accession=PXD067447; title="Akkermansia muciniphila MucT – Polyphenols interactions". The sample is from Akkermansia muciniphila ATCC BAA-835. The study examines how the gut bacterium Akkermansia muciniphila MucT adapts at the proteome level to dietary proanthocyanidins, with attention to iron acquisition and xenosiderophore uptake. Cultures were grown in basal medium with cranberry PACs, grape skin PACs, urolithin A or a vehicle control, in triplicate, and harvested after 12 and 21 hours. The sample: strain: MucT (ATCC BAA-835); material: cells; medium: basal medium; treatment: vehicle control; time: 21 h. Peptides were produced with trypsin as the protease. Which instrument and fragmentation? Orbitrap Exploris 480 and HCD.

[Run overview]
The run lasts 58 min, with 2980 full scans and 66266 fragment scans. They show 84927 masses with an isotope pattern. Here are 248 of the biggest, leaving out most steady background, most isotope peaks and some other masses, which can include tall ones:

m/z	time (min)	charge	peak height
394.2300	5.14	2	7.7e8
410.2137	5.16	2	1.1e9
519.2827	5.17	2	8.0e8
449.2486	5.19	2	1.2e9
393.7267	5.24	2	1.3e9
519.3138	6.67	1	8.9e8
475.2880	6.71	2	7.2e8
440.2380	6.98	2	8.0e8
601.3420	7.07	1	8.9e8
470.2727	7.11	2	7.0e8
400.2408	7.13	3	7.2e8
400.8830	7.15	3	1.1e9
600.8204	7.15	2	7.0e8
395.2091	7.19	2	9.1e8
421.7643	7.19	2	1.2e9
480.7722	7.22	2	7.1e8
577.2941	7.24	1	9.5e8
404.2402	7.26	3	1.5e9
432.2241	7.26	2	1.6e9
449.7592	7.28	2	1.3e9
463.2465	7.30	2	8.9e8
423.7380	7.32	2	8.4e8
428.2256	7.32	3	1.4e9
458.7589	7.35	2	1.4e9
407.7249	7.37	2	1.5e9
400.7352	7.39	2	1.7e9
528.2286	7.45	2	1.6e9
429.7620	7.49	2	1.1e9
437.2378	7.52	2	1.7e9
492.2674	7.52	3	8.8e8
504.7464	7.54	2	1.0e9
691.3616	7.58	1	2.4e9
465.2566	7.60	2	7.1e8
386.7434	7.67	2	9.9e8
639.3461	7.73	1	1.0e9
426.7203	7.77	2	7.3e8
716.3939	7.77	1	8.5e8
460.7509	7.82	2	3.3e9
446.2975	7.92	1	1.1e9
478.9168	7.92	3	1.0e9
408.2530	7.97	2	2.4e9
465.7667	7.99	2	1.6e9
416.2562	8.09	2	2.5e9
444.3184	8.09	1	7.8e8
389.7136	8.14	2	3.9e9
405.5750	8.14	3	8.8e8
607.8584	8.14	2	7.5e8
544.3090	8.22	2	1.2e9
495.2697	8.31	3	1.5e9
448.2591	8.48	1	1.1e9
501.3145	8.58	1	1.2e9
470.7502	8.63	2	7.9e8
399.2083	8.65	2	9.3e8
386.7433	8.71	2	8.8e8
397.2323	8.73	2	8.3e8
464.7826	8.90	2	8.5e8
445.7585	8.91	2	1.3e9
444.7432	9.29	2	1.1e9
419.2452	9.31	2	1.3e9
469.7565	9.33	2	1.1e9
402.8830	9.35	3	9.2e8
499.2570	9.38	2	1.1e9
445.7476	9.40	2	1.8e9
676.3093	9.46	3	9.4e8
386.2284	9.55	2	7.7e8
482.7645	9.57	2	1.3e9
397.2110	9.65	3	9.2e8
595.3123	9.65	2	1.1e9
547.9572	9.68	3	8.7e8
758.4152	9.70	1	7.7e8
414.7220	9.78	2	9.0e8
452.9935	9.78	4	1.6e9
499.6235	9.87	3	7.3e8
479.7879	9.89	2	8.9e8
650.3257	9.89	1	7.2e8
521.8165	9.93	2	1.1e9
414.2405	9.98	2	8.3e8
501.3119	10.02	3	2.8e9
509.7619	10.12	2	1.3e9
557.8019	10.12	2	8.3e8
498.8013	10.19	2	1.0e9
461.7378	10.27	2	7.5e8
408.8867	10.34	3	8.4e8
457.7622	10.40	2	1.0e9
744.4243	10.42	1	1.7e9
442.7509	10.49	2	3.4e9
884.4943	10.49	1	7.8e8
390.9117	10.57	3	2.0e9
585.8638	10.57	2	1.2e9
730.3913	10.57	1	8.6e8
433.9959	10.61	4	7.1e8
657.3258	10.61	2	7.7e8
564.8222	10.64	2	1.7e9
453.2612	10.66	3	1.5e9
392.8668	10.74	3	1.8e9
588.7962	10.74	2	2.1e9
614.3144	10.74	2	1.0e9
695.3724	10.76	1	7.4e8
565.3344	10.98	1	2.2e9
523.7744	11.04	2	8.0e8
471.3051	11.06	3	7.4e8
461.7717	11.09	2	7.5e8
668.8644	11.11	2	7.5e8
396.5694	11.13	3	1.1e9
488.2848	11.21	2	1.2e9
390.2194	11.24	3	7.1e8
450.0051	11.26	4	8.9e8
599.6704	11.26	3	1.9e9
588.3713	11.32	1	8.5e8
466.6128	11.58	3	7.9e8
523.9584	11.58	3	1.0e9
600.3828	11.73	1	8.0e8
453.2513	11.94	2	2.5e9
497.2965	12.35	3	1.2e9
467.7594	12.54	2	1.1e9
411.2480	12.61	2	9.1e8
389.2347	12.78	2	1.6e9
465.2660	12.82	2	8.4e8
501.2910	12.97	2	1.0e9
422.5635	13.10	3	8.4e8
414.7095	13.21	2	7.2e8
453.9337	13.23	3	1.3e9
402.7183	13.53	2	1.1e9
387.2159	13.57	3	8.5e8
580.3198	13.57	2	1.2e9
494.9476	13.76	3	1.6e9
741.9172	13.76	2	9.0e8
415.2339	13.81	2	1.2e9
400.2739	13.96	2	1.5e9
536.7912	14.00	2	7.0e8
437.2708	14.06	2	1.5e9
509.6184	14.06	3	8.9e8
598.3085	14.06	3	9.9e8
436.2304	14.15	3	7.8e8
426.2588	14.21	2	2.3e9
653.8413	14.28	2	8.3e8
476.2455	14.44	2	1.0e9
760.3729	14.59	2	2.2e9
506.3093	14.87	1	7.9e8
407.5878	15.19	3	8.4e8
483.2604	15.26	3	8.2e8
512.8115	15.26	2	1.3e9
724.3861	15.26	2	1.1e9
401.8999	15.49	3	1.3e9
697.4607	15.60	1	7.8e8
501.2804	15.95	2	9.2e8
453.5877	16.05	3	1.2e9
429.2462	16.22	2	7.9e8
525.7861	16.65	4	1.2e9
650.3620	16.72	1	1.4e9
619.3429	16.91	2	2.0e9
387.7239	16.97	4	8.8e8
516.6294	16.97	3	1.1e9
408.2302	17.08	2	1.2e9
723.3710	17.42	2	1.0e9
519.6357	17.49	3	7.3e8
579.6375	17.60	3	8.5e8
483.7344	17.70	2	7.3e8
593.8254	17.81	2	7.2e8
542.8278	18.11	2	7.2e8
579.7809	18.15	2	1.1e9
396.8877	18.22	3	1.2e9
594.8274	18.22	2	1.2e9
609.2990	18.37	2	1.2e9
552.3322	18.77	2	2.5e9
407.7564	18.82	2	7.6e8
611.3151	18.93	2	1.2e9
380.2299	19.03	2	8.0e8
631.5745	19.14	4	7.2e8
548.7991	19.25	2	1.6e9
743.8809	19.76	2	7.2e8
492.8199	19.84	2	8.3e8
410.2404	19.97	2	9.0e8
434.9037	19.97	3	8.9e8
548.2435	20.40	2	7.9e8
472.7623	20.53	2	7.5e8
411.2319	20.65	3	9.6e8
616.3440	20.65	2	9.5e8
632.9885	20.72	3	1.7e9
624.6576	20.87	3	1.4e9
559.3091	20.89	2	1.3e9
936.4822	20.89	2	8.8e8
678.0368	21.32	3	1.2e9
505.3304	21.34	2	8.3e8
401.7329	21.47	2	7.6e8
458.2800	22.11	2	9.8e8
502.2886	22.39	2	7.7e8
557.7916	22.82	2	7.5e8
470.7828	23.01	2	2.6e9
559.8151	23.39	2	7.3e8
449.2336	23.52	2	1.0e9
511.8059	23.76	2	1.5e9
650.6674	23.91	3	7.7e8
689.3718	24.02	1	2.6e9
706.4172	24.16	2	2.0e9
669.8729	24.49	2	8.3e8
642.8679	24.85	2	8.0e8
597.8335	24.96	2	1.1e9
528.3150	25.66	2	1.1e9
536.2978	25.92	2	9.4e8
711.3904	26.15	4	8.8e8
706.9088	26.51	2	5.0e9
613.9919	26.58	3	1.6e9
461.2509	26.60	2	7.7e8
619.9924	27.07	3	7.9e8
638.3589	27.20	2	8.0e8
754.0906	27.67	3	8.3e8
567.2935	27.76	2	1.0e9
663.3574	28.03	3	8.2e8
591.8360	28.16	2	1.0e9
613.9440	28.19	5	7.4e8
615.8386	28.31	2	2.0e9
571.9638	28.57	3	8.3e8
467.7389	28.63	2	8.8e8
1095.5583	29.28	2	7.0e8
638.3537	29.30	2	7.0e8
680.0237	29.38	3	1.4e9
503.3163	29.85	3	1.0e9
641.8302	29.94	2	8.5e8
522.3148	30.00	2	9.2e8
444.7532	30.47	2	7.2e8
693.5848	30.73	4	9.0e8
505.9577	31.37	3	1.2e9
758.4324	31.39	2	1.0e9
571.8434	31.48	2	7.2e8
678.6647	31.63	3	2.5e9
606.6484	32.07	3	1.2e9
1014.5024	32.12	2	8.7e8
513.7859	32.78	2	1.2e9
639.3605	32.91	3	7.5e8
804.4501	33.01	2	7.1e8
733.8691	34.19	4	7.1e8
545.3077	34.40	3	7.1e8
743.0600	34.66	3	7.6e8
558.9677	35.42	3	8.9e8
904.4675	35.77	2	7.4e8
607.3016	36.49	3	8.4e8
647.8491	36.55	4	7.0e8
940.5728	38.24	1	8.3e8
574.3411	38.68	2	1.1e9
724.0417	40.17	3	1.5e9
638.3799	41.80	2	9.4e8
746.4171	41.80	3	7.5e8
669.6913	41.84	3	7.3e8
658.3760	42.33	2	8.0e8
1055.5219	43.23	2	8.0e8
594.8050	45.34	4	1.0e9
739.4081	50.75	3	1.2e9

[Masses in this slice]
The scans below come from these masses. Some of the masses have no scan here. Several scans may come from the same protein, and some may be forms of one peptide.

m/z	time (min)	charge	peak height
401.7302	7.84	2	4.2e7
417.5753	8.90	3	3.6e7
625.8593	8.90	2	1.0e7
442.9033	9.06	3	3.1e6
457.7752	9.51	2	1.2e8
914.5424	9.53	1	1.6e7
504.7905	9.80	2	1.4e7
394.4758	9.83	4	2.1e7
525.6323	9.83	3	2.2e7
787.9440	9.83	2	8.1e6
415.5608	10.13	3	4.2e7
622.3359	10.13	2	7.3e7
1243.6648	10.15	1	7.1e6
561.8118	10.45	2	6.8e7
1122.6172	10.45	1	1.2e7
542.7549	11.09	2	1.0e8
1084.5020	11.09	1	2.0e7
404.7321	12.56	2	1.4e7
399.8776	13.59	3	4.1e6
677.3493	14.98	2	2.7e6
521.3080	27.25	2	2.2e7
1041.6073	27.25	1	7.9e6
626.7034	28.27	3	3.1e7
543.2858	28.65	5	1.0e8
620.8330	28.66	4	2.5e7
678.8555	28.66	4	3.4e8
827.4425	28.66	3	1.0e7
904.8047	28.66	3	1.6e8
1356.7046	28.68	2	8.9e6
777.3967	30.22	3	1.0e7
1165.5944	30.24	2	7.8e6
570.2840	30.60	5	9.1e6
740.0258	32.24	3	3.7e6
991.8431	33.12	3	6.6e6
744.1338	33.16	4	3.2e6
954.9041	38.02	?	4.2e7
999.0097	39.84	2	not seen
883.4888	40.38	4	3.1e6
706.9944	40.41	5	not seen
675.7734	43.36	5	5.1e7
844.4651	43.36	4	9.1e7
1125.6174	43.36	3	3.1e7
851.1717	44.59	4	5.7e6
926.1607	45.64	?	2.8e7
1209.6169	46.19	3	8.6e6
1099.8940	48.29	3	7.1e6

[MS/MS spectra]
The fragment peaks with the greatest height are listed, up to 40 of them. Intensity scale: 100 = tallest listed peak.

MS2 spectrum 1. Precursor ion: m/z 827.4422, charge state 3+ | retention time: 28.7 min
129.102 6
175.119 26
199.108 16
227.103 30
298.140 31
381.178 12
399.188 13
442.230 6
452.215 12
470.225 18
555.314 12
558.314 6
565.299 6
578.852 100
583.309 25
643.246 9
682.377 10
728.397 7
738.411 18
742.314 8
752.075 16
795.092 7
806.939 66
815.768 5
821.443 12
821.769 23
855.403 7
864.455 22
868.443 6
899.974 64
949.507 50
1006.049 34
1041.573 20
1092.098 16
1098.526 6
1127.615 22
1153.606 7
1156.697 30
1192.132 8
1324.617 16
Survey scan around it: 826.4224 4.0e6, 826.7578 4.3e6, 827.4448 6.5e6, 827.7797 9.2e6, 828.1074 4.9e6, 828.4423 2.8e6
What it could be:
* PEATALVADHGFDPVYGARPLKR (0.99)
Protein: Chaperone protein ClpB (clpB, B2UQD4)
Fragment ions: {"y1": 175.119, "a2": 199.108, "b2": 227.103, "b3": 298.140, "b4-18": 381.178, "b4": 399.188, "a5": 442.230, "b5-18": 452.215, "b5": 470.225, "a6": 555.314, "b6-18": 565.299, "y10(2+)": 578.852, "b6": 583.309, "b7": 682.377, "y20(3+)": 728.397, "y13(2+)": 738.411, "y21(3+)": 752.075, "y22(3+)": 795.092, "y14(2+)": 806.939, "precursor-18(3+)": 821.443, "precursor-17(3+)": 821.769, "y15(2+)": 864.455, "b9": 868.443, "y16(2+)": 899.974, "y17(2+)": 949.507, "y18(2+)": 1006.049, "y19(2+)": 1041.573, "y20(2+)": 1092.098, "y21(2+)": 1127.615, "b22(2+)": 1153.606, "y10": 1156.697, "y22(2+)": 1192.132, "b13": 1324.617}

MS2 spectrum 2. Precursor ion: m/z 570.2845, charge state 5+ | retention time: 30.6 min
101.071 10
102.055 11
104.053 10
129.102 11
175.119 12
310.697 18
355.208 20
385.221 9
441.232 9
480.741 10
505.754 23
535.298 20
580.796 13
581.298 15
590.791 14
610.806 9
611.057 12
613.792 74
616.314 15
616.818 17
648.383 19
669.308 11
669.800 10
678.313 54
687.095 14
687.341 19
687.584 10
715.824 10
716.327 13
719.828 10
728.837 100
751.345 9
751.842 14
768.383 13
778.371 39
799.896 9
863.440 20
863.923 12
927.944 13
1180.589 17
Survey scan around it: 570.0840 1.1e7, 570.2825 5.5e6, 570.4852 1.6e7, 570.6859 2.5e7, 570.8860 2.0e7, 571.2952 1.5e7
What it could be: no confident match

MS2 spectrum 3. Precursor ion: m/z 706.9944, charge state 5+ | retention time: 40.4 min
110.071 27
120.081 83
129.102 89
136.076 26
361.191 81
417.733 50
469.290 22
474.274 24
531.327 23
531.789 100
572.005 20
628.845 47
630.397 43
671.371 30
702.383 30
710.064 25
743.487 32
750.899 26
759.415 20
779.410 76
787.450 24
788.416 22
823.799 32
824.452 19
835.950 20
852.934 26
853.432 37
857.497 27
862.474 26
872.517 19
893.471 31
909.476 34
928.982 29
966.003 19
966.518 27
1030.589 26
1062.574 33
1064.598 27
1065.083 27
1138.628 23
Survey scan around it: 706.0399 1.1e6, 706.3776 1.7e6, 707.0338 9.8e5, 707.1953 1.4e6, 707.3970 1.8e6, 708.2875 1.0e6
What it could be:
* RAIQHDLLDPLSLKLLEGDFPEGTEIVVREK (0.99)
Protein: Chaperone protein ClpB (clpB, B2UQD4)
Fragment ions: {"immonium H": 110.071, "immonium F": 120.081, "y1-18": 129.102, "b6(2+)": 361.191, "b7(2+)": 417.733, "b4": 469.290, "b8(2+)": 474.274, "y4": 531.327, "b9(2+)": 531.789, "b15(3+)": 572.005, "y11(2+)": 628.845, "y5": 630.397, "b12-18(2+)": 671.371, "y12(2+)": 702.383, "b19(3+)": 710.064, "y6": 743.487, "y13-18(2+)": 750.899, "y14-18(2+)": 779.410, "y14(2+)": 788.416, "y22(3+)": 823.799, "y15(2+)": 852.934, "y15(2+)+i": 853.432, "b15(2+)": 857.497, "y7": 872.517, "y16(2+)": 909.476, "y17(2+)": 966.003, "y9": 1030.589, "b9": 1062.574, "b19(2+)": 1064.598}

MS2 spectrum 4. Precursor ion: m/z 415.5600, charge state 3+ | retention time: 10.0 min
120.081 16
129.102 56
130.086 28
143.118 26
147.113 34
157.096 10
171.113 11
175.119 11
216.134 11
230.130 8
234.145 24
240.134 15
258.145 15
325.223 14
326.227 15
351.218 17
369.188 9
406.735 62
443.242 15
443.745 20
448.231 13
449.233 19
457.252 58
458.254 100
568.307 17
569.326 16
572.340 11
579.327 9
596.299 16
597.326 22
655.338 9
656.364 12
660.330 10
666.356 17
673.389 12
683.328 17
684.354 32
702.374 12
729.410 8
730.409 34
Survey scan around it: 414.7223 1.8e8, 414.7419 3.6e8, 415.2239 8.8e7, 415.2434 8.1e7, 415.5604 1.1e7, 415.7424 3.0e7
What it could be:
* AVSTPKENIER selected as M+1 (0.70)
Protein: Probable transcriptional regulatory protein Amuc_0709 (Amuc_0709, B2UQ11), if the peptide is right
Fragment ions: {"a2": 143.118, "b2": 171.113, "y1": 175.119, "b3-18": 240.134, "b3": 258.145, "y7(2+)": 443.242, "y7(2+)+i": 443.745, "y5": 660.330}

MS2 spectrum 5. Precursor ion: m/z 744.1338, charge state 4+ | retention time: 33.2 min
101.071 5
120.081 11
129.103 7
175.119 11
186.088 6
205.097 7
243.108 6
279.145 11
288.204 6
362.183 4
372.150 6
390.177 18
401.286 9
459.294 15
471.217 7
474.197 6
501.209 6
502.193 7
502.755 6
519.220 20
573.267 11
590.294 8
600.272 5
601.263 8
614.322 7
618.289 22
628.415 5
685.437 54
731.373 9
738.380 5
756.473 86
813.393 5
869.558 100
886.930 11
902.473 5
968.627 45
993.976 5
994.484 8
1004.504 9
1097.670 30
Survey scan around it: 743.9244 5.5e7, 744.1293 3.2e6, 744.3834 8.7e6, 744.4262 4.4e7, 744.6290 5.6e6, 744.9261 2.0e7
What it could be:
* SASELRTLFTKNGGSIGTPGSVAYQFER (0.60)
Protein: Probable transcriptional regulatory protein Amuc_0709 (Amuc_0709, B2UQ11), if the peptide is right
Fragment ions: {"immonium Q": 101.071, "immonium F": 120.081, "y1": 175.119, "y6": 813.393, "b18-17(2+)": 902.473}
Looks chimeric with: FGGQEVIAGNIIIR [z=2] - b2 205.097, y2 288.204, b4 390.177, y3 401.286, b5 519.220, b6 618.289, y5 628.415, y6 685.437, b7 731.373, y7 756.473, y8 869.558, y9 968.627, y10 1097.670

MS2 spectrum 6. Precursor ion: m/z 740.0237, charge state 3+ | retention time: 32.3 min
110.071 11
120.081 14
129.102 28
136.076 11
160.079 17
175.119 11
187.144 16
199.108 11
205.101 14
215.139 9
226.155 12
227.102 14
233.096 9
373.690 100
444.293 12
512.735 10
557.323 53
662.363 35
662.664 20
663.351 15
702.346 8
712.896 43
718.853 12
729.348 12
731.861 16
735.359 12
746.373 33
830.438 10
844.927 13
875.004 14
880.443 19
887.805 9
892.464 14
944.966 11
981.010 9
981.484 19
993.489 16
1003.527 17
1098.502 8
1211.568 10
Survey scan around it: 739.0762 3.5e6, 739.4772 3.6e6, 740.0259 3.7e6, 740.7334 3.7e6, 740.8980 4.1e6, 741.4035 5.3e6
What it could be:
* MTPEATALVADHGFDPVYGAR (0.90)
Protein: Chaperone protein ClpB (clpB, B2UQD4)
Fragment ions: {"immonium H": 110.071, "immonium F": 120.081, "immonium Y": 136.076, "y1": 175.119, "a2": 205.101, "b2": 233.096, "y6": 662.363, "y19(3+)": 662.664, "y13(2+)": 702.346, "y16(2+)": 844.927, "y17(2+)": 880.443, "y18(2+)": 944.966, "y9": 981.484, "y19(2+)": 993.489}

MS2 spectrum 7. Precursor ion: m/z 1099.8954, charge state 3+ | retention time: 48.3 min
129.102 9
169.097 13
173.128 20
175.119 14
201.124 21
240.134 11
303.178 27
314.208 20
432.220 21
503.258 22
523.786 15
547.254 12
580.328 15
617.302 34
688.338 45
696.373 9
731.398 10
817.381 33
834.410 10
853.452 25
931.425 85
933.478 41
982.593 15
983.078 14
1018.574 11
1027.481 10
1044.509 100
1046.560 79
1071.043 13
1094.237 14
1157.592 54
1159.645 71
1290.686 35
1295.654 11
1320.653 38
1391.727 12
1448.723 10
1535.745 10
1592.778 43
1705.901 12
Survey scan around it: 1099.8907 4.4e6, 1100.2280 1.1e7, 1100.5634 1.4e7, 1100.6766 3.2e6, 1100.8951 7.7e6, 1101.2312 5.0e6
What it could be:
* TVDFRNTVIIMTSNIGSQYILNEANAEQR (0.99)
Protein: Chaperone protein ClpB (clpB, B2UQD4)
Fragment ions: {"a2": 173.128, "y1": 175.119, "b2": 201.124, "y2": 303.178, "int. TVI": 314.208, "y3": 432.220, "y4": 503.258, "b9(2+)": 523.786, "b10(2+)": 580.328, "y5": 617.302, "y6": 688.338, "b12(2+)": 696.373, "y7": 817.381, "b7": 834.410, "b15(2+)": 853.452, "y8": 931.425, "b8": 933.478, "a9": 1018.574, "y9-17": 1027.481, "y9": 1044.509, "b9": 1046.560, "b19(2+)": 1071.043, "y10": 1157.592, "b10": 1159.645, "b11": 1290.686, "y11": 1320.653, "b12": 1391.727, "y12": 1448.723, "y13": 1535.745, "y14": 1592.778, "b15": 1705.901}

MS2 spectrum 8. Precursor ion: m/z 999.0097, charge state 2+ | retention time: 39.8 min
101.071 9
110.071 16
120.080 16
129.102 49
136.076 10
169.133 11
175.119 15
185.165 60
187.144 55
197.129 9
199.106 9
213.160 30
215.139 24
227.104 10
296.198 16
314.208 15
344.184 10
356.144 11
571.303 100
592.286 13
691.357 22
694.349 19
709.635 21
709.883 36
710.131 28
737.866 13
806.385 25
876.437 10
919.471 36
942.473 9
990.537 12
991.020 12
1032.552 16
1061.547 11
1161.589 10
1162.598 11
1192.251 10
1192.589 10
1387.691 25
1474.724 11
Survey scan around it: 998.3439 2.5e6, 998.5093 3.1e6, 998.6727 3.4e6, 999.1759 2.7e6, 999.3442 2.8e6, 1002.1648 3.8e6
What it could be: no peptide assigned

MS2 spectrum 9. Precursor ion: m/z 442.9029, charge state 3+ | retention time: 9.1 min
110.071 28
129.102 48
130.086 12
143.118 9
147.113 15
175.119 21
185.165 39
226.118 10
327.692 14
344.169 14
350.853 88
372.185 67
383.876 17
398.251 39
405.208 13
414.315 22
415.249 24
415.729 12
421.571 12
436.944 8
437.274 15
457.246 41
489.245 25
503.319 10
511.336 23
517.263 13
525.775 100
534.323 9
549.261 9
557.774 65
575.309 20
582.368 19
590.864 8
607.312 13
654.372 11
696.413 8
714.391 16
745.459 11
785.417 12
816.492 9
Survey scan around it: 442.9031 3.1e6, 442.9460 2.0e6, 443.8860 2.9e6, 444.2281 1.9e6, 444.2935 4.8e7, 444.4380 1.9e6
What it could be:
* LVHM[+15.9949]EERLGAR (0.99)
Protein: Chaperone protein ClpB (clpB, B2UQD4)
Fragment ions: {"immonium H": 110.071, "y1": 175.119, "a2": 185.165, "y9(3+)": 372.185, "y4-18": 398.251, "y10(3+)": 405.208, "y7(2+)": 415.729, "precursor-64(3+)": 421.571, "y8-64(2+)": 457.246, "y8(2+)": 489.245, "y9-64(2+)": 525.775, "y9-17(2+)": 549.261, "y9(2+)": 557.774, "y10-64(2+)": 575.309, "y10(2+)": 607.312}

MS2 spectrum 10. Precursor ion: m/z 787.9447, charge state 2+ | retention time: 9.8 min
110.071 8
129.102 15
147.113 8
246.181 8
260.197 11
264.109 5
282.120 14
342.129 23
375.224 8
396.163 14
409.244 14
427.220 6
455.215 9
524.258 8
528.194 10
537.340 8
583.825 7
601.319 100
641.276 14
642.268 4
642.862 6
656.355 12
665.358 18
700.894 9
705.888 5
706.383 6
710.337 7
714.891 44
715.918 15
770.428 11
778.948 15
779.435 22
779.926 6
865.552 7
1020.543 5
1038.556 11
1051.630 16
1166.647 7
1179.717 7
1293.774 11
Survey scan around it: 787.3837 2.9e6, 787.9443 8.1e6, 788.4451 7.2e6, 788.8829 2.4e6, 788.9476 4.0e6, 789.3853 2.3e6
What it could be:
* SGHNKWSKIKYVK (0.99)
Protein: Probable transcriptional regulatory protein Amuc_0709 (Amuc_0709, B2UQ11)
Fragment ions: {"immonium H": 110.071, "y1-18": 129.102, "y1": 147.113, "y2": 246.181, "b3-18": 264.109, "b3": 282.120, "b4": 396.163, "y3": 409.244, "b5": 524.258, "y4": 537.340, "b10(2+)": 583.825, "b11-18(2+)": 656.355, "b11(2+)": 665.358, "b12-18(2+)": 705.888, "b12-17(2+)": 706.383, "b6": 710.337, "b12(2+)": 714.891, "y11(2+)": 715.918, "precursor-17(2+)": 779.435, "y7": 865.552, "b9-18": 1020.543, "b9": 1038.556, "y8": 1051.630, "b10": 1166.647, "y9": 1179.717, "y10": 1293.774}

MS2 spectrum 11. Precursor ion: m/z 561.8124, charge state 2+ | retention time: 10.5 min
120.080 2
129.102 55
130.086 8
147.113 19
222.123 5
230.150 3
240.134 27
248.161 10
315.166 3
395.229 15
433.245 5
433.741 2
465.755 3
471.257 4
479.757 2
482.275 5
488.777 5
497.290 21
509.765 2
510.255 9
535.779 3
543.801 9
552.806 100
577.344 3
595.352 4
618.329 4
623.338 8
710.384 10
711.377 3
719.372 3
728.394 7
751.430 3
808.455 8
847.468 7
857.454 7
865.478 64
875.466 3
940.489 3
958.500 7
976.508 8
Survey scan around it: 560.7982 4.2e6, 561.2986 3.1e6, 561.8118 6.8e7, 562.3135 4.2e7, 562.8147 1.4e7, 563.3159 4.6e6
What it could be:
* EKGGKLDFTK (0.99)
Protein: Chaperone protein ClpB (clpB, B2UQD4)
Fragment ions: {"immonium F": 120.080, "y1-18": 129.102, "y1-17": 130.086, "y1": 147.113, "a2": 230.150, "b2-18": 240.134, "y2": 248.161, "b3": 315.166, "y3": 395.229, "y8(2+)": 433.245, "b9-18(2+)": 479.757, "b5-18": 482.275, "y9-17(2+)": 488.777, "y9(2+)": 497.290, "y4": 510.255, "precursor-18(2+)": 552.806, "b6-18": 595.352, "y5": 623.338, "b7-18": 710.384, "b7": 728.394, "y6": 751.430, "y7": 808.455, "y8-18": 847.468, "b8-18": 857.454, "y8": 865.478, "b8": 875.466, "b9-18": 958.500, "b9": 976.508}

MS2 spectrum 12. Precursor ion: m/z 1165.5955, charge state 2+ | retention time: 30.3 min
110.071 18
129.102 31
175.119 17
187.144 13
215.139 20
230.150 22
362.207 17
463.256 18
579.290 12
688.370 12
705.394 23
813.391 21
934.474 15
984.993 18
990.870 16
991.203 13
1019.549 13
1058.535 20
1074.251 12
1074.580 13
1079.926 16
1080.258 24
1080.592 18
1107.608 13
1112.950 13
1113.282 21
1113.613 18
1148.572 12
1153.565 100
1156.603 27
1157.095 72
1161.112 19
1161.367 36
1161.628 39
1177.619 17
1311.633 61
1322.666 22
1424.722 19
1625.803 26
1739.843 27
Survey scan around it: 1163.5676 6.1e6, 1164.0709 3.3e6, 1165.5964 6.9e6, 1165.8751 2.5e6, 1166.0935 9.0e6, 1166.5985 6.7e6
What it could be:
* TLFTKNGGSIGTPGSVAYQFER (0.99)
Protein: Probable transcriptional regulatory protein Amuc_0709 (Amuc_0709, B2UQ11)
Fragment ions: {"y1": 175.119, "a2": 187.144, "b2": 215.139, "int. TK": 230.150, "b3": 362.207, "b4": 463.256, "y4": 579.290, "b6-17": 688.370, "b6": 705.394, "y6": 813.391, "y18(2+)": 934.474, "y19(2+)": 984.993, "b10": 1019.549, "y20(2+)": 1058.535, "y10": 1153.565, "b12": 1177.619, "y12": 1311.633, "y13": 1424.722, "y16": 1625.803, "y17": 1739.843}

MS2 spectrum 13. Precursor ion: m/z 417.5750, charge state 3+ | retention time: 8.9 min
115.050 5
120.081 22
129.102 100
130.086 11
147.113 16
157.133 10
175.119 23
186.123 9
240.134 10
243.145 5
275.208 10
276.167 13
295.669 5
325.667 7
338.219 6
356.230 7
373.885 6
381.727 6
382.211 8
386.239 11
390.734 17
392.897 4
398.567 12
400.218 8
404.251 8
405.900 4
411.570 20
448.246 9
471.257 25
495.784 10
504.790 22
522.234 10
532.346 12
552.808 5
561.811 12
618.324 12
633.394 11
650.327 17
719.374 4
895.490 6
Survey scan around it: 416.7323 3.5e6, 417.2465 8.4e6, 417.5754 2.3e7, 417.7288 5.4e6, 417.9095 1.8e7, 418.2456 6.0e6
What it could be:
* GGKLDFTKEKK (0.99)
Protein: Chaperone protein ClpB (clpB, B2UQD4)
Fragment ions: {"b2": 115.050, "immonium F": 120.081, "y1-18": 129.102, "y1-17": 130.086, "y1": 147.113, "int. GK": 186.123, "b3": 243.145, "y2": 275.208, "b4-18": 338.219, "b4": 356.230, "y6-18(2+)": 381.727, "y3-18": 386.239, "y6(2+)": 390.734, "y10(3+)": 398.567, "y3": 404.251, "precursor-18(3+)": 411.570, "y7(2+)": 448.246, "b5": 471.257, "y8-18(2+)": 495.784, "y8(2+)": 504.790, "y4": 532.346, "b10(2+)": 552.808, "b6": 618.324, "y5": 633.394, "b7": 719.374, "y7": 895.490}

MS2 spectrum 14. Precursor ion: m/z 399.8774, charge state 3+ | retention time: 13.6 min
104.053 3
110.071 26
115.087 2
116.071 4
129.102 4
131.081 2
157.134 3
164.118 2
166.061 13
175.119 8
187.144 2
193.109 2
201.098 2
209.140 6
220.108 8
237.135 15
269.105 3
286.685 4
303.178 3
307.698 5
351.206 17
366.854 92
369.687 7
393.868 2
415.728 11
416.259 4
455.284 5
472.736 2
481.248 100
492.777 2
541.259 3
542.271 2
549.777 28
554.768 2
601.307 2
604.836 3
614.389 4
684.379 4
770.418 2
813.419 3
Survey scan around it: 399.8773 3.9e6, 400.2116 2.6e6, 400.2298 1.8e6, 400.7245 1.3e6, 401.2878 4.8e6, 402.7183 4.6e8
What it could be:
* VHMEERLGAR (0.99)
Protein: Chaperone protein ClpB (clpB, B2UQD4)
Fragment ions: {"immonium M": 104.053, "immonium H": 110.071, "y1": 175.119, "a2": 209.140, "b2": 237.135, "int. HM": 269.105, "y5(2+)": 286.685, "y3": 303.178, "y6(2+)": 351.206, "y9(3+)": 366.854, "y7(2+)": 415.728, "y4": 416.259, "y8-17(2+)": 472.736, "y8(2+)": 481.248, "y9-17(2+)": 541.259, "y9(2+)": 549.777, "y6-17": 684.379, "y7-17": 813.419}

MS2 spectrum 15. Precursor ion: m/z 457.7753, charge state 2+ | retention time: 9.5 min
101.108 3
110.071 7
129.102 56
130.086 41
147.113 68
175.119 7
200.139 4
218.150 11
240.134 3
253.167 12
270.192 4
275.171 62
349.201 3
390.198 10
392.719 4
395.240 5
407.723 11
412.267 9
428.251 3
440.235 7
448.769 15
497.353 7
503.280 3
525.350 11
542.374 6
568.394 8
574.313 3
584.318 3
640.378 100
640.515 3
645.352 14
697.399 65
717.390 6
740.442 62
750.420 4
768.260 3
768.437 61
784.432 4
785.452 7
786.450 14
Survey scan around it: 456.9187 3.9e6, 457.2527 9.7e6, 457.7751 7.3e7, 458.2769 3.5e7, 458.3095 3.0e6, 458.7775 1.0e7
What it could be:
* LRAAIDGAK (0.99)
Protein: Probable transcriptional regulatory protein Amuc_0709 (Amuc_0709, B2UQ11)
Fragment ions: {"immonium K": 101.108, "y1-18": 129.102, "y1-17": 130.086, "y1": 147.113, "y2-18": 200.139, "y2": 218.150, "b2-17": 253.167, "b2": 270.192, "y3": 275.171, "b7(2+)": 349.201, "y4": 390.198, "y8-17(2+)": 392.719, "b4-17": 395.240, "b4": 412.267, "precursor-18(2+)": 448.769, "a5": 497.353, "y5": 503.280, "b5": 525.350, "y6": 574.313, "b6": 640.378, "y7": 645.352, "b7": 697.399, "a8": 740.442, "b8-18": 750.420, "b8": 768.437, "y8-17": 784.432}

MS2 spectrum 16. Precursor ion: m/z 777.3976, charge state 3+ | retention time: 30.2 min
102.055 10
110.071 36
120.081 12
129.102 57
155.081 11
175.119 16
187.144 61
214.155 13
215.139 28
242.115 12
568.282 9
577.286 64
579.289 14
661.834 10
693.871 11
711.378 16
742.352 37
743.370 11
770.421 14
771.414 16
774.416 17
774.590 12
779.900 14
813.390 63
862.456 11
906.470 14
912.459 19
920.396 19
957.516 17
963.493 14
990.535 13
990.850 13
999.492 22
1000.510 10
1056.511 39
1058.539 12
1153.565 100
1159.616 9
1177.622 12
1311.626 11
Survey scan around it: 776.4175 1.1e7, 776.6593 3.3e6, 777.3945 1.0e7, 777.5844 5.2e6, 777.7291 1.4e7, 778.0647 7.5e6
Same neutral mass as scan 12, at another charge and at about the same time. Recurring here: scan 12's b2, b12, y1, y4, y6, y10 and y12.
What it could be:
* TLFTKNGGSIGTPGSVAYQFER (0.99)
Protein: Probable transcriptional regulatory protein Amuc_0709 (Amuc_0709, B2UQ11)
Fragment ions: {"immonium E": 102.055, "immonium F": 120.081, "int. PG": 155.081, "y1": 175.119, "a2": 187.144, "b2": 215.139, "int. PGS": 242.115, "y10-18(2+)": 568.282, "y10(2+)": 577.286, "y4": 579.289, "y5": 742.352, "y6": 813.390, "b9": 906.470, "y7": 912.459, "y8": 999.492, "y9": 1056.511, "y10": 1153.565, "b12-18": 1159.616, "b12": 1177.622, "y12": 1311.626}

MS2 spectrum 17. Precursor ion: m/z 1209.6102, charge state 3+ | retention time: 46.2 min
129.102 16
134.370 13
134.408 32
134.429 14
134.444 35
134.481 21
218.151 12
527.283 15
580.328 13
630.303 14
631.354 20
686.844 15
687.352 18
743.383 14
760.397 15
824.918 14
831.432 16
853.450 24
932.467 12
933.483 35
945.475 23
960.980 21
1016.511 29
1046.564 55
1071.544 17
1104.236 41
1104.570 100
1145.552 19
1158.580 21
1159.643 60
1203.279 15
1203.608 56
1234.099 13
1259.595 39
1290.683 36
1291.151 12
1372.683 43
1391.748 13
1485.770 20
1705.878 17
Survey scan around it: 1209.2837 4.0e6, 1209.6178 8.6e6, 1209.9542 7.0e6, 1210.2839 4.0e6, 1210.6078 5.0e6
What it could be:
* TVDFRNTVIIMTSNIGSQYILNEANAEQREAK selected as M+1 (0.85)
* TVDFRNTVIIMTSN[+0.9840]IGSQYILNEANAEQREAK (0.10)
Either deamidation, or the instrument picked a heavier isotope.
Protein: Chaperone protein ClpB (clpB, B2UQD4)
Fragment ions (top candidate): {"y1-18": 129.102, "y2": 218.151, "b10(2+)": 580.328, "y11(2+)": 630.303, "y5": 631.354, "y12(2+)": 686.844, "y13(2+)": 743.383, "y6": 760.397, "y14(2+)": 824.918, "y7": 831.432, "b15(2+)": 853.450, "y16(2+)": 932.467, "b8": 933.483, "y8": 945.475, "y17(2+)": 960.980, "y9": 1016.511, "b9": 1046.564, "y29(3+)": 1104.236, "y29(3+)+i": 1104.570, "y10": 1145.552, "b10": 1159.643, "precursor-18(3+)": 1203.279, "precursor-17(3+)": 1203.608, "y22(2+)": 1234.099, "y11": 1259.595, "b11": 1290.683, "y12": 1372.683, "b12": 1391.748, "y13": 1485.770, "b15": 1705.878}

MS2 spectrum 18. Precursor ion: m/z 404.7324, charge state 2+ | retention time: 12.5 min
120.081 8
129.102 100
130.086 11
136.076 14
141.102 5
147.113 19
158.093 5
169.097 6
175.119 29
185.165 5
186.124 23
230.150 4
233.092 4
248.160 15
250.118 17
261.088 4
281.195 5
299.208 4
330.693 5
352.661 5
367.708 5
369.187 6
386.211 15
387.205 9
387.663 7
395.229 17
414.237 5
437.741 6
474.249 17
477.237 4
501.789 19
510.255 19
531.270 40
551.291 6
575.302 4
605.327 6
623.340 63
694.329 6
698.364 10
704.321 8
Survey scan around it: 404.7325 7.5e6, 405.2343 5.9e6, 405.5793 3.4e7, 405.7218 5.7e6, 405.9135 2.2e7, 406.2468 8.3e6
Compared with scan 11, the neutral mass is about 314.16 Da lighter. Shared peaks include scan 11's y1, y2, y3, y4 and y5. Shifted by that mass: scan 11's b7 to 414.237 (b4 here).
What it could be:
* GKLDFTK (0.99)
Protein: Chaperone protein ClpB (clpB, B2UQD4)
Fragment ions: {"immonium F": 120.081, "y1-18": 129.102, "y1-17": 130.086, "y1": 147.113, "b2-17": 169.097, "b2": 186.124, "y2-18": 230.150, "y2": 248.160, "b3-18": 281.195, "b3": 299.208, "y6-17(2+)": 367.708, "y3": 395.229, "b4": 414.237, "int. LDFT": 477.237, "y4": 510.255, "y5-18": 605.327, "y5": 623.340}

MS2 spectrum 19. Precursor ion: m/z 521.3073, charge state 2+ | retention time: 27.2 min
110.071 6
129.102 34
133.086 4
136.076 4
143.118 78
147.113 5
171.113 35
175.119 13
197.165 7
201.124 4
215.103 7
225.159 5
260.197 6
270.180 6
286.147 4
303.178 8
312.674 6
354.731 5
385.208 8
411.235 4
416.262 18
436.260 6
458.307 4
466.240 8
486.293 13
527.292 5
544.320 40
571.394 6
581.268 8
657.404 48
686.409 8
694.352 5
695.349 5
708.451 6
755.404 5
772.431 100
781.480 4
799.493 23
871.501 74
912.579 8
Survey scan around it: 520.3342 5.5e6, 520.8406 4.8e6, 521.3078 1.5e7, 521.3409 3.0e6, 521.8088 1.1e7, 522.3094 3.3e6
What it could be:
* GIVDIQLQR (0.99)
Protein: Chaperone protein ClpB (clpB, B2UQD4)
Fragment ions: {"a2": 143.118, "b2": 171.113, "y1": 175.119, "int. VD": 215.103, "b3": 270.180, "y2-17": 286.147, "y2": 303.178, "b4": 385.208, "y3": 416.262, "y4-17": 527.292, "y4": 544.320, "y5": 657.404, "y6-17": 755.404, "y6": 772.431, "y7": 871.501}
Looks chimeric with: KILSLPELK [z=2] - y1 147.113, y2 260.197, y4 486.293, y6 686.409, b7 781.480, y7 799.493, y8 912.579

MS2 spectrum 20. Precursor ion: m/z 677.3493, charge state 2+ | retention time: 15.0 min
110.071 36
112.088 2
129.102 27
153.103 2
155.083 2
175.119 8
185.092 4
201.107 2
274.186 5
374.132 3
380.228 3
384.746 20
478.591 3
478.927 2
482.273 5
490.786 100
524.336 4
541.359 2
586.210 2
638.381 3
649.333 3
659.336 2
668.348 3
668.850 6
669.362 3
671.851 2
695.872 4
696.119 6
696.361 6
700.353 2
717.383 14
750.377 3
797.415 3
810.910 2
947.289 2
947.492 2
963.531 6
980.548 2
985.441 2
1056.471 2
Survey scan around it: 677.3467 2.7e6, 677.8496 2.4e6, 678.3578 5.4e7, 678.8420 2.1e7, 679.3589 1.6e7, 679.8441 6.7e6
What it could be:
* SGGGDPDLNPRLR (0.90)
Protein: Probable transcriptional regulatory protein Amuc_0709 (Amuc_0709, B2UQ11)
Fragment ions: {"immonium R-17": 112.088, "y1": 175.119, "b5": 374.132, "y6(2+)": 384.746, "y8-17(2+)": 482.273, "y8(2+)": 490.786, "y4-17": 524.336, "y4": 541.359, "b7": 586.210, "y5-17": 638.381, "precursor-18(2+)": 668.348, "y8-17": 963.531}

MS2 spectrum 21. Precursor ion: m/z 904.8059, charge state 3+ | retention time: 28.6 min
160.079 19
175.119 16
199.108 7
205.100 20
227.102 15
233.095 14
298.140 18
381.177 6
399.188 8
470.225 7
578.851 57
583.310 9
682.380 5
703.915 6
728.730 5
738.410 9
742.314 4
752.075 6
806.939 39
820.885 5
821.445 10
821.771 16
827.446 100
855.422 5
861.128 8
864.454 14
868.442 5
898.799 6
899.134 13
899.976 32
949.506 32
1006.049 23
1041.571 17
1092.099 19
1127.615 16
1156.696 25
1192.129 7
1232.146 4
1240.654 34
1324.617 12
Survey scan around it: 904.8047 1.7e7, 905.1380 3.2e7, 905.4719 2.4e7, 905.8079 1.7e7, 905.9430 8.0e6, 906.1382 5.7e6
Relative to scan 1, this peptide measures about 232.09 Da heavier. The two peak together, so the shorter may have broken off the longer in the ion source. Recurring here: scan 1's y15(2+), y16(2+), y17(2+), y18(2+), y19(2+), y20(2+), y21(2+) and y22(2+).
What it could be:
* MTPEATALVADHGFDPVYGARPLKR (0.99)
Protein: Chaperone protein ClpB (clpB, B2UQD4)
Fragment ions: {"y1": 175.119, "int. TP": 199.108, "a2": 205.100, "int. PE": 227.102, "b2": 233.095, "int. PEA": 298.140, "int. TPEA": 399.188, "int. PEATA": 470.225, "y10(2+)": 578.851, "int. PEATAL": 583.310, "y13(2+)": 738.410, "y14(2+)": 806.939, "y24(3+)": 861.128, "y15(2+)": 864.454, "precursor-18(3+)": 898.799, "precursor-17(3+)": 899.134, "y16(2+)": 899.976, "y17(2+)": 949.506, "y18(2+)": 1006.049, "y19(2+)": 1041.571, "y20(2+)": 1092.099, "y21(2+)": 1127.615, "y10": 1156.696, "y22(2+)": 1192.129, "y23-17(2+)": 1232.146, "y23(2+)": 1240.654}

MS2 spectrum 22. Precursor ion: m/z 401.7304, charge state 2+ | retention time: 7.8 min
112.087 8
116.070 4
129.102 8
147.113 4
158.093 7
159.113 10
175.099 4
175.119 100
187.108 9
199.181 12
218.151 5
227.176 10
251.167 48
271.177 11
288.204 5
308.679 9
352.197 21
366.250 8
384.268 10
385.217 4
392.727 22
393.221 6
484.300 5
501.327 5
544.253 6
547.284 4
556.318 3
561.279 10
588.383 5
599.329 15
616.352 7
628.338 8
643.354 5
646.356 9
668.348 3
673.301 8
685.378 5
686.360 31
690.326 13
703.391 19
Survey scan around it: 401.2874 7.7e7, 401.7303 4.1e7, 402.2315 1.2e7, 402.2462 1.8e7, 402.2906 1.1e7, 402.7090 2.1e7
What it could be:
* VSDAVRR (0.90)
Protein: Chaperone protein ClpB (clpB, B2UQD4)
Fragment ions: {"immonium R-17": 112.087, "y1-17": 158.093, "a2": 159.113, "y1": 175.119, "b2": 187.108, "y4(2+)": 251.167, "y5(2+)": 308.679, "y6(2+)": 352.197, "precursor-18(2+)": 392.727, "precursor-17(2+)": 393.221, "y4-17": 484.300, "y4": 501.327, "y5-17": 599.329, "y5": 616.352, "b6": 628.338, "y6-18": 685.378, "y6-17": 686.360, "y6": 703.391}

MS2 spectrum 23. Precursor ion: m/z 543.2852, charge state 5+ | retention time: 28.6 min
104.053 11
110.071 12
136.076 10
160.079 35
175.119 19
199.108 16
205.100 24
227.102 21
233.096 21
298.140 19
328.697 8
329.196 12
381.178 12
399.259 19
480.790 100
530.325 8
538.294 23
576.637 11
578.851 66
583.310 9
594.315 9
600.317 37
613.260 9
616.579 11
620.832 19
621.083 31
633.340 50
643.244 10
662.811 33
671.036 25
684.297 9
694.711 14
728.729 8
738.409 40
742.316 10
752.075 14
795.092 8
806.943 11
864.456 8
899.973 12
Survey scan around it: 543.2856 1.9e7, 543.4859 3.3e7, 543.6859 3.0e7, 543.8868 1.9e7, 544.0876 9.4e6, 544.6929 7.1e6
Same neutral mass as scan 21, in a different charge state and at about the same time. The peaks in common include that scan's b2, y1, y10(2+), y13(2+), y14(2+), y15(2+) and y16(2+).
What it could be:
* MTPEATALVADHGFDPVYGARPLKR (0.99)
Protein: Chaperone protein ClpB (clpB, B2UQD4)
Fragment ions: {"immonium M": 104.053, "immonium H": 110.071, "immonium Y": 136.076, "y1": 175.119, "int. TP": 199.108, "a2": 205.100, "int. PE": 227.102, "b2": 233.096, "int. PEA": 298.140, "y7(2+)": 399.259, "y8(2+)": 480.790, "y9(2+)": 530.325, "y14(3+)": 538.294, "y15(3+)": 576.637, "y10(2+)": 578.851, "int. PEATAL": 583.310, "y16(3+)": 600.317, "b6-18": 613.260, "y17(3+)": 633.340, "y18(3+)": 671.036, "b7-18": 684.297, "y19(3+)": 694.711, "y13(2+)": 738.409, "y21(3+)": 752.075, "y22(3+)": 795.092, "y14(2+)": 806.943, "y15(2+)": 864.456, "y16(2+)": 899.973}

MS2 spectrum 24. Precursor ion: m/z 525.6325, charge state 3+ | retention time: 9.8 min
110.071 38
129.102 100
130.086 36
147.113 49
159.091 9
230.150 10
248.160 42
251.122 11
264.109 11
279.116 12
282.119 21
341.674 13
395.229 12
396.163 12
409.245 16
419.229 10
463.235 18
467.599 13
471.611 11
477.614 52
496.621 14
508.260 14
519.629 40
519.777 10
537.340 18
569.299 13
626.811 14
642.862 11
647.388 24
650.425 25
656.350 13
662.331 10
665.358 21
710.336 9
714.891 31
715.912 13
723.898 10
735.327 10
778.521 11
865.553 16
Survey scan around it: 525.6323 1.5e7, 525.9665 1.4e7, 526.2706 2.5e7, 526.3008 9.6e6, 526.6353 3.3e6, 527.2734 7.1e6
Same neutral mass as scan 10, at another charge and at about the same time. Recurring here: that scan's b6, b11(2+), b12(2+), y1, y3, y4, y7 and y11(2+).
What it could be:
* SGHNKWSKIKYVK (0.99)
Protein: Probable transcriptional regulatory protein Amuc_0709 (Amuc_0709, B2UQ11)
Fragment ions: {"immonium H": 110.071, "y1-18": 129.102, "y1-17": 130.086, "y1": 147.113, "immonium W": 159.091, "b3-18": 264.109, "b3": 282.119, "b4": 396.163, "y3": 409.245, "b8(2+)": 463.235, "y11(3+)": 477.614, "y12(3+)": 496.621, "precursor-18(3+)": 519.629, "b9(2+)": 519.777, "y4": 537.340, "y10(2+)": 647.388, "y5": 650.425, "b11-18(2+)": 656.350, "b11(2+)": 665.358, "b6": 710.336, "b12(2+)": 714.891, "y11(2+)": 715.912, "y6": 778.521, "y7": 865.553}

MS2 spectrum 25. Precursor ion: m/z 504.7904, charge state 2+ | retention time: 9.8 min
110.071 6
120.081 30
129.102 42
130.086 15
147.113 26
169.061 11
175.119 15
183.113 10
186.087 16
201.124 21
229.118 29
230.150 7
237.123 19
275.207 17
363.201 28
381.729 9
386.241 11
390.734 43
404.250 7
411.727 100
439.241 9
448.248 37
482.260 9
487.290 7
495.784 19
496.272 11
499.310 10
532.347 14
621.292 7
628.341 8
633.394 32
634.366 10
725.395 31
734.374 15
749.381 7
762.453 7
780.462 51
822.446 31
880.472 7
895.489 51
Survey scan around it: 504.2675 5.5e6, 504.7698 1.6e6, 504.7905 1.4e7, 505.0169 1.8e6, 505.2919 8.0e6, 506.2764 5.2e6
Against scan 13, the neutral mass is about 242.14 Da lighter. Recurring here: that scan's y1, y2, y3, y4, y5, y6(2+), y7 and y7(2+). Shifted by that mass: that scan's b5 to 229.118 (b2 here).
What it could be:
* LDFTKEKK (0.99)
Protein: Chaperone protein ClpB (clpB, B2UQD4)
Fragment ions: {"immonium F": 120.081, "y1-18": 129.102, "y1-17": 130.086, "y1": 147.113, "a2": 201.124, "b2": 229.118, "int. TK": 230.150, "y2": 275.207, "y6-18(2+)": 381.729, "y3-18": 386.241, "y6(2+)": 390.734, "y3": 404.250, "y7-18(2+)": 439.241, "y7(2+)": 448.248, "int. TKEK": 487.290, "precursor-18(2+)": 495.784, "precursor-17(2+)": 496.272, "y4": 532.347, "y5": 633.394, "b6": 734.374, "y6-18": 762.453, "y6": 780.462, "y7": 895.489}

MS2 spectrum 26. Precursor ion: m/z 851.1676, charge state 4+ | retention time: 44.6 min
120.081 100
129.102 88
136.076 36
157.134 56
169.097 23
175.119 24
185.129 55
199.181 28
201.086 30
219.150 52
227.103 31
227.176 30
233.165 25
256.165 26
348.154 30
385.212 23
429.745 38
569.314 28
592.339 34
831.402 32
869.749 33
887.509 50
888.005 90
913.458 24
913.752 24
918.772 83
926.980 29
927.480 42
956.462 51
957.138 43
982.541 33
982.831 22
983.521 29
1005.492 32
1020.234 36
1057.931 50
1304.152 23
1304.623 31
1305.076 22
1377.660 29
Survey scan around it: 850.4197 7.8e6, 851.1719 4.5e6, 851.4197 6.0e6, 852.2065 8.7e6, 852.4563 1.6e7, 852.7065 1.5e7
What it could be:
* ALAEFLFDN[+0.9840]ENAIVRIDMSEYMEKHSVAR selected as M+2 (0.25)
* ALAEFLFDNEN[+0.9840]AIVRIDMSEYMEKHSVAR selected as M+2 (0.25)
* ALAEFLFDNENAIVRIDMSEYMEKHSVAR selected as M+3 (0.10)
Either deamidation, or the instrument picked a heavier isotope.
Protein: Chaperone protein ClpB (clpB, B2UQD4), if the peptide is right
Fragment ions (top candidate): {"immonium F": 120.081, "immonium Y": 136.076, "a2": 157.134, "y1": 175.119, "b2": 185.129, "b3": 256.165, "int. AEF": 348.154, "b4": 385.212, "y5": 569.314, "y22(2+)": 1304.623}

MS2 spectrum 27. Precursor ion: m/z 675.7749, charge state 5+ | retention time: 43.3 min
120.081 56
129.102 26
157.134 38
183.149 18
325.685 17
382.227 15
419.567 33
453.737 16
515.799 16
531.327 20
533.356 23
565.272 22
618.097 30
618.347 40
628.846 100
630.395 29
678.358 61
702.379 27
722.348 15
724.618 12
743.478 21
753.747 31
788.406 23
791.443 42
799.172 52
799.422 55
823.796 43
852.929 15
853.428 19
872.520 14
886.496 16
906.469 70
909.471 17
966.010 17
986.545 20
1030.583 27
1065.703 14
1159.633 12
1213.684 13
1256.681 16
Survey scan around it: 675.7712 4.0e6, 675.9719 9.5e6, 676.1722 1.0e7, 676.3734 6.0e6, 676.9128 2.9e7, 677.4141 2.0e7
Relative to scan 3, this peptide measures about 156.10 Da lighter. Recurring here: that scan's y9, y11(2+), y12(2+), y14(2+), y15(2+), y16(2+), y17(2+) and y22(3+). Shifted by that mass, divided by the ion's charge: scan 3's b9 to 906.469 (b8 here), b9(2+) to 453.737 (b8(2+) here), b19(2+) to 986.545 (b18(2+) here).
What it could be:
* AIQHDLLDPLSLKLLEGDFPEGTEIVVREK (0.90)
Protein: Chaperone protein ClpB (clpB, B2UQD4)
Fragment ions: {"immonium F": 120.081, "y1-18": 129.102, "a2": 157.134, "y11(3+)": 419.567, "b8(2+)": 453.737, "y9(2+)": 515.799, "y4": 531.327, "b5": 565.272, "y11(2+)": 628.846, "y5": 630.395, "b6": 678.358, "y12(2+)": 702.379, "y6": 743.478, "y20(3+)": 753.747, "y14(2+)": 788.406, "b7": 791.443, "y22(3+)": 823.796, "y15(2+)": 852.929, "y15(2+)+i": 853.428, "y7": 872.520, "b8": 906.469, "y16(2+)": 909.471, "y17(2+)": 966.010, "b18(2+)": 986.545, "y9": 1030.583, "y10": 1159.633, "y11": 1256.681}

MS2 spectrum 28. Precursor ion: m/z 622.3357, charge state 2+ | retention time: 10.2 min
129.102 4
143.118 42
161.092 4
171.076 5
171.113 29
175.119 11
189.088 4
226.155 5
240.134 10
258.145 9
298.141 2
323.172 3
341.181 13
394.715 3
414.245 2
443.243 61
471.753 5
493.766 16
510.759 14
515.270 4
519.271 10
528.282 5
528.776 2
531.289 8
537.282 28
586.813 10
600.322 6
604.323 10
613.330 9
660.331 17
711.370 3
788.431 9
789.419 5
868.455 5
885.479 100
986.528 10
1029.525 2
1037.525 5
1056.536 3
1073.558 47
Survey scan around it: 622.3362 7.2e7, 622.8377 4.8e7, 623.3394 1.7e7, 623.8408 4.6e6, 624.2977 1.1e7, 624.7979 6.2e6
What it could be:
* AVSTPKENIER (0.99)
Protein: Probable transcriptional regulatory protein Amuc_0709 (Amuc_0709, B2UQ11)
Fragment ions: {"a2": 143.118, "int. ST-28": 161.092, "int. ST-18": 171.076, "b2": 171.113, "y1": 175.119, "int. ST": 189.088, "int. PK": 226.155, "b3-18": 240.134, "b3": 258.145, "b4-18": 341.181, "y6(2+)": 394.715, "y7(2+)": 443.243, "y8(2+)": 493.766, "y9-18(2+)": 528.282, "y4": 531.289, "y9(2+)": 537.282, "y10(2+)": 586.813, "precursor-18(2+)": 613.330, "y5": 660.331, "int. PKENIE": 711.370, "y6": 788.431, "y7-17": 868.455, "y7": 885.479, "y8": 986.528, "y9-17": 1056.536, "y9": 1073.558}

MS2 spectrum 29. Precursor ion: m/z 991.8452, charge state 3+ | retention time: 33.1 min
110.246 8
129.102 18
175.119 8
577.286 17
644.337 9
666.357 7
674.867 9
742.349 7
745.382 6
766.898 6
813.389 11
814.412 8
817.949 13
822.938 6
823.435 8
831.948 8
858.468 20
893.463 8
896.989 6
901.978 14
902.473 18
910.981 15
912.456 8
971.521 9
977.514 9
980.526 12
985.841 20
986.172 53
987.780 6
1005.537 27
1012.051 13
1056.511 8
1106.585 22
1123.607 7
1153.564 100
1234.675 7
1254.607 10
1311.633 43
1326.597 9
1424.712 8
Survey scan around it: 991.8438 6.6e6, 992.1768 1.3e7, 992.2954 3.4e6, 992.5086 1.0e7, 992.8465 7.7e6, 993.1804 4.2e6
Against scan 12, this peptide measures about 643.34 Da heavier. Recurring here: scan 12's y1, y6, y10, y12 and y13. Shifted by that mass: that scan's b2 to 858.468 (b8 here), b3 to 1005.537 (b9 here), b4 to 1106.585 (b10 here).
What it could be:
* SASELRTLFTKNGGSIGTPGSVAYQFER (0.99)
Protein: Probable transcriptional regulatory protein Amuc_0709 (Amuc_0709, B2UQ11)
Fragment ions: {"y1": 175.119, "y10(2+)": 577.286, "b6": 644.337, "b12-17(2+)": 666.357, "b12(2+)": 674.867, "y5": 742.349, "b7": 745.382, "y6": 813.389, "b16-18(2+)": 822.938, "b16-17(2+)": 823.435, "b16(2+)": 831.948, "b8": 858.468, "b18-18(2+)": 901.978, "b18-17(2+)": 902.473, "b18(2+)": 910.981, "y7": 912.456, "precursor-18(3+)": 985.841, "precursor-17(3+)": 986.172, "b9": 1005.537, "y9": 1056.511, "b10": 1106.585, "y10": 1153.564, "b11": 1234.675, "y11": 1254.607, "y12": 1311.633, "y13": 1424.712}

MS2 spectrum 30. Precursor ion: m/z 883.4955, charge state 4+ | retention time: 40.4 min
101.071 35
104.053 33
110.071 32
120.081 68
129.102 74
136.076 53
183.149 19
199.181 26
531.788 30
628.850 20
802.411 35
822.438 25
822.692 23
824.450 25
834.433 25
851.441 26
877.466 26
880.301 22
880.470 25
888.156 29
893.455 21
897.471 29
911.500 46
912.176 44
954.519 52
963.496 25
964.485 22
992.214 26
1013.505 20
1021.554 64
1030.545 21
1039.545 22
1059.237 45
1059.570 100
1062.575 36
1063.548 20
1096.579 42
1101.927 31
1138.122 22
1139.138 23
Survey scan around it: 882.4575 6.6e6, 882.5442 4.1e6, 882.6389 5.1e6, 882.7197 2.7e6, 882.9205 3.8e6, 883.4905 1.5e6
Same neutral mass as scan 3, in a different charge state and at about the same time. Recurring here: that scan's b9, b9(2+) and y11(2+).
What it could be:
* RAIQHDLLDPLSLKLLEGDFPEGTEIVVREK (0.60)
Protein: Chaperone protein ClpB (clpB, B2UQD4), if the peptide is right
Fragment ions: {"immonium Q": 101.071, "immonium H": 110.071, "immonium F": 120.081, "y1-18": 129.102, "b9(2+)": 531.788, "y11(2+)": 628.850, "y27(3+)": 1021.554, "b9": 1062.575, "y29(3+)": 1101.927, "b20(2+)": 1138.122}

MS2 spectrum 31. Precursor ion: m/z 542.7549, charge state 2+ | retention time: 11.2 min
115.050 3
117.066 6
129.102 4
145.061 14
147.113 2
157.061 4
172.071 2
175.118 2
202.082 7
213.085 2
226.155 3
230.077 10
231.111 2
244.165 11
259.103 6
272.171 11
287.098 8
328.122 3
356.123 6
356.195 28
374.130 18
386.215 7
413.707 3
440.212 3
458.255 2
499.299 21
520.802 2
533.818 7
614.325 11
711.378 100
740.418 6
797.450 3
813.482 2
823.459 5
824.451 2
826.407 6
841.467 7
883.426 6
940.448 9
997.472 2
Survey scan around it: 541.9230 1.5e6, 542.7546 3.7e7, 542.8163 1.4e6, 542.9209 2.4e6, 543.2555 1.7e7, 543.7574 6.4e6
Against scan 20, this peptide measures about 269.19 Da lighter. Shared peaks include that scan's b5 and y1. Moved by the same mass, divided by the ion's charge: that scan's y4 to 272.171 (y2 here), y8(2+) to 356.195 (y6(2+) here).
What it could be:
* SGGGDPDLNPR (0.99)
Protein: Probable transcriptional regulatory protein Amuc_0709 (Amuc_0709, B2UQ11)
Fragment ions: {"int. GG": 115.050, "a2": 117.066, "b2": 145.061, "int. GGG": 172.071, "y1": 175.118, "b3": 202.082, "int. DP": 213.085, "int. GGD": 230.077, "a4": 231.111, "b4": 259.103, "y2": 272.171, "int. GGGD": 287.098, "b5-18": 356.123, "y6(2+)": 356.195, "b5": 374.130, "y3": 386.215, "y7(2+)": 413.707, "int. PDLN": 440.212, "y4": 499.299, "y5": 614.325, "y6": 711.378, "y7": 826.407, "y8": 883.426, "y9": 940.448, "y10": 997.472}

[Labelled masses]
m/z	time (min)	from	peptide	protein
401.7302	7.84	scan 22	VSDAVRR	clpB
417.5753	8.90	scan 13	GGKLDFTKEKK	clpB
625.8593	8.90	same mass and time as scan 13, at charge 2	GGKLDFTKEKK	clpB
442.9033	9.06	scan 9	LVHM[+15.9949]EERLGAR	clpB
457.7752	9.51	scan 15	LRAAIDGAK	Amuc_0709
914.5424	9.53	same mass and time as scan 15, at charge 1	LRAAIDGAK	Amuc_0709
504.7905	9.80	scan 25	LDFTKEKK	clpB
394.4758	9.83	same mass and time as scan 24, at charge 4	SGHNKWSKIKYVK	Amuc_0709
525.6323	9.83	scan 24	SGHNKWSKIKYVK	Amuc_0709
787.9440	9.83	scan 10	SGHNKWSKIKYVK	Amuc_0709
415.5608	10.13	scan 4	AVSTPKENIER selected as M+1 (uncertain)	Amuc_0709, if the peptide is right
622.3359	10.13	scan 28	AVSTPKENIER	Amuc_0709
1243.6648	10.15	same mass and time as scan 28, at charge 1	AVSTPKENIER	Amuc_0709
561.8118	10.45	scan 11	EKGGKLDFTK	clpB
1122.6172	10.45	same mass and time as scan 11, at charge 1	EKGGKLDFTK	clpB
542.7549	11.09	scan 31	SGGGDPDLNPR	Amuc_0709
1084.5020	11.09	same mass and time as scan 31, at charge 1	SGGGDPDLNPR	Amuc_0709
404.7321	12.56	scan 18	GKLDFTK	clpB
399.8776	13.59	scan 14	VHMEERLGAR	clpB
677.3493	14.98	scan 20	SGGGDPDLNPRLR	Amuc_0709
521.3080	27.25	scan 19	GIVDIQLQR	clpB
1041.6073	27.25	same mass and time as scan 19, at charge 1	GIVDIQLQR	clpB
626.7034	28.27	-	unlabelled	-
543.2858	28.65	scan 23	MTPEATALVADHGFDPVYGARPLKR	clpB
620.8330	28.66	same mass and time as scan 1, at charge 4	PEATALVADHGFDPVYGARPLKR	clpB
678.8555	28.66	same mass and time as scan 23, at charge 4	MTPEATALVADHGFDPVYGARPLKR	clpB
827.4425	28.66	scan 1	PEATALVADHGFDPVYGARPLKR	clpB
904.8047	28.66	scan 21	MTPEATALVADHGFDPVYGARPLKR	clpB
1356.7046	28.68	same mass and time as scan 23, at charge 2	MTPEATALVADHGFDPVYGARPLKR	clpB
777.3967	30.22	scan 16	TLFTKNGGSIGTPGSVAYQFER	Amuc_0709
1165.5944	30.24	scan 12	TLFTKNGGSIGTPGSVAYQFER	Amuc_0709
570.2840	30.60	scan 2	unlabelled	-
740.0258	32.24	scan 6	MTPEATALVADHGFDPVYGAR	clpB
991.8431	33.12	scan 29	SASELRTLFTKNGGSIGTPGSVAYQFER	Amuc_0709
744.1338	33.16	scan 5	SASELRTLFTKNGGSIGTPGSVAYQFER (uncertain)	Amuc_0709, if the peptide is right
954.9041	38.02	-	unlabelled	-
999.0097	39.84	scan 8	unlabelled	-
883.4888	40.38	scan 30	RAIQHDLLDPLSLKLLEGDFPEGTEIVVREK (uncertain)	clpB, if the peptide is right
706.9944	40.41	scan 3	RAIQHDLLDPLSLKLLEGDFPEGTEIVVREK	clpB
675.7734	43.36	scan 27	AIQHDLLDPLSLKLLEGDFPEGTEIVVREK	clpB
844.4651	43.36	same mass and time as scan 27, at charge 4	AIQHDLLDPLSLKLLEGDFPEGTEIVVREK	clpB
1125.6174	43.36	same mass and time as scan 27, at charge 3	AIQHDLLDPLSLKLLEGDFPEGTEIVVREK	clpB
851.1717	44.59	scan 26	ALAEFLFDN[+0.9840]ENAIVRIDMSEYMEKHSVAR selected as M+2 (only a guess)	clpB, if the peptide is right
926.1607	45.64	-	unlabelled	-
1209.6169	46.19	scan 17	TVDFRNTVIIMTSNIGSQYILNEANAEQREAK selected as M+1	clpB
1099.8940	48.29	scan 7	TVDFRNTVIIMTSNIGSQYILNEANAEQR	clpB

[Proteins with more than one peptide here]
- Scans 1, 3, 6, 7, 9, 11, 13, 14, 17, 18, 19, 21, 22, 23, 25 and 27: 15 peptides of Chaperone protein ClpB (clpB, B2UQD4). These scans cover residues 562-572, 583-589, 709-740, 773-781 and 795-860 of its 860 residues. Scans 26 and 30 may belong here too.
- Scans 10, 12, 15, 16, 20, 24, 28, 29 and 31: 7 peptides of Probable transcriptional regulatory protein Amuc_0709 (Amuc_0709, B2UQ11). These scans cover residues 2-14, 38-68 and 109-136 of its 251 residues. Scans 4 and 5 may belong here too.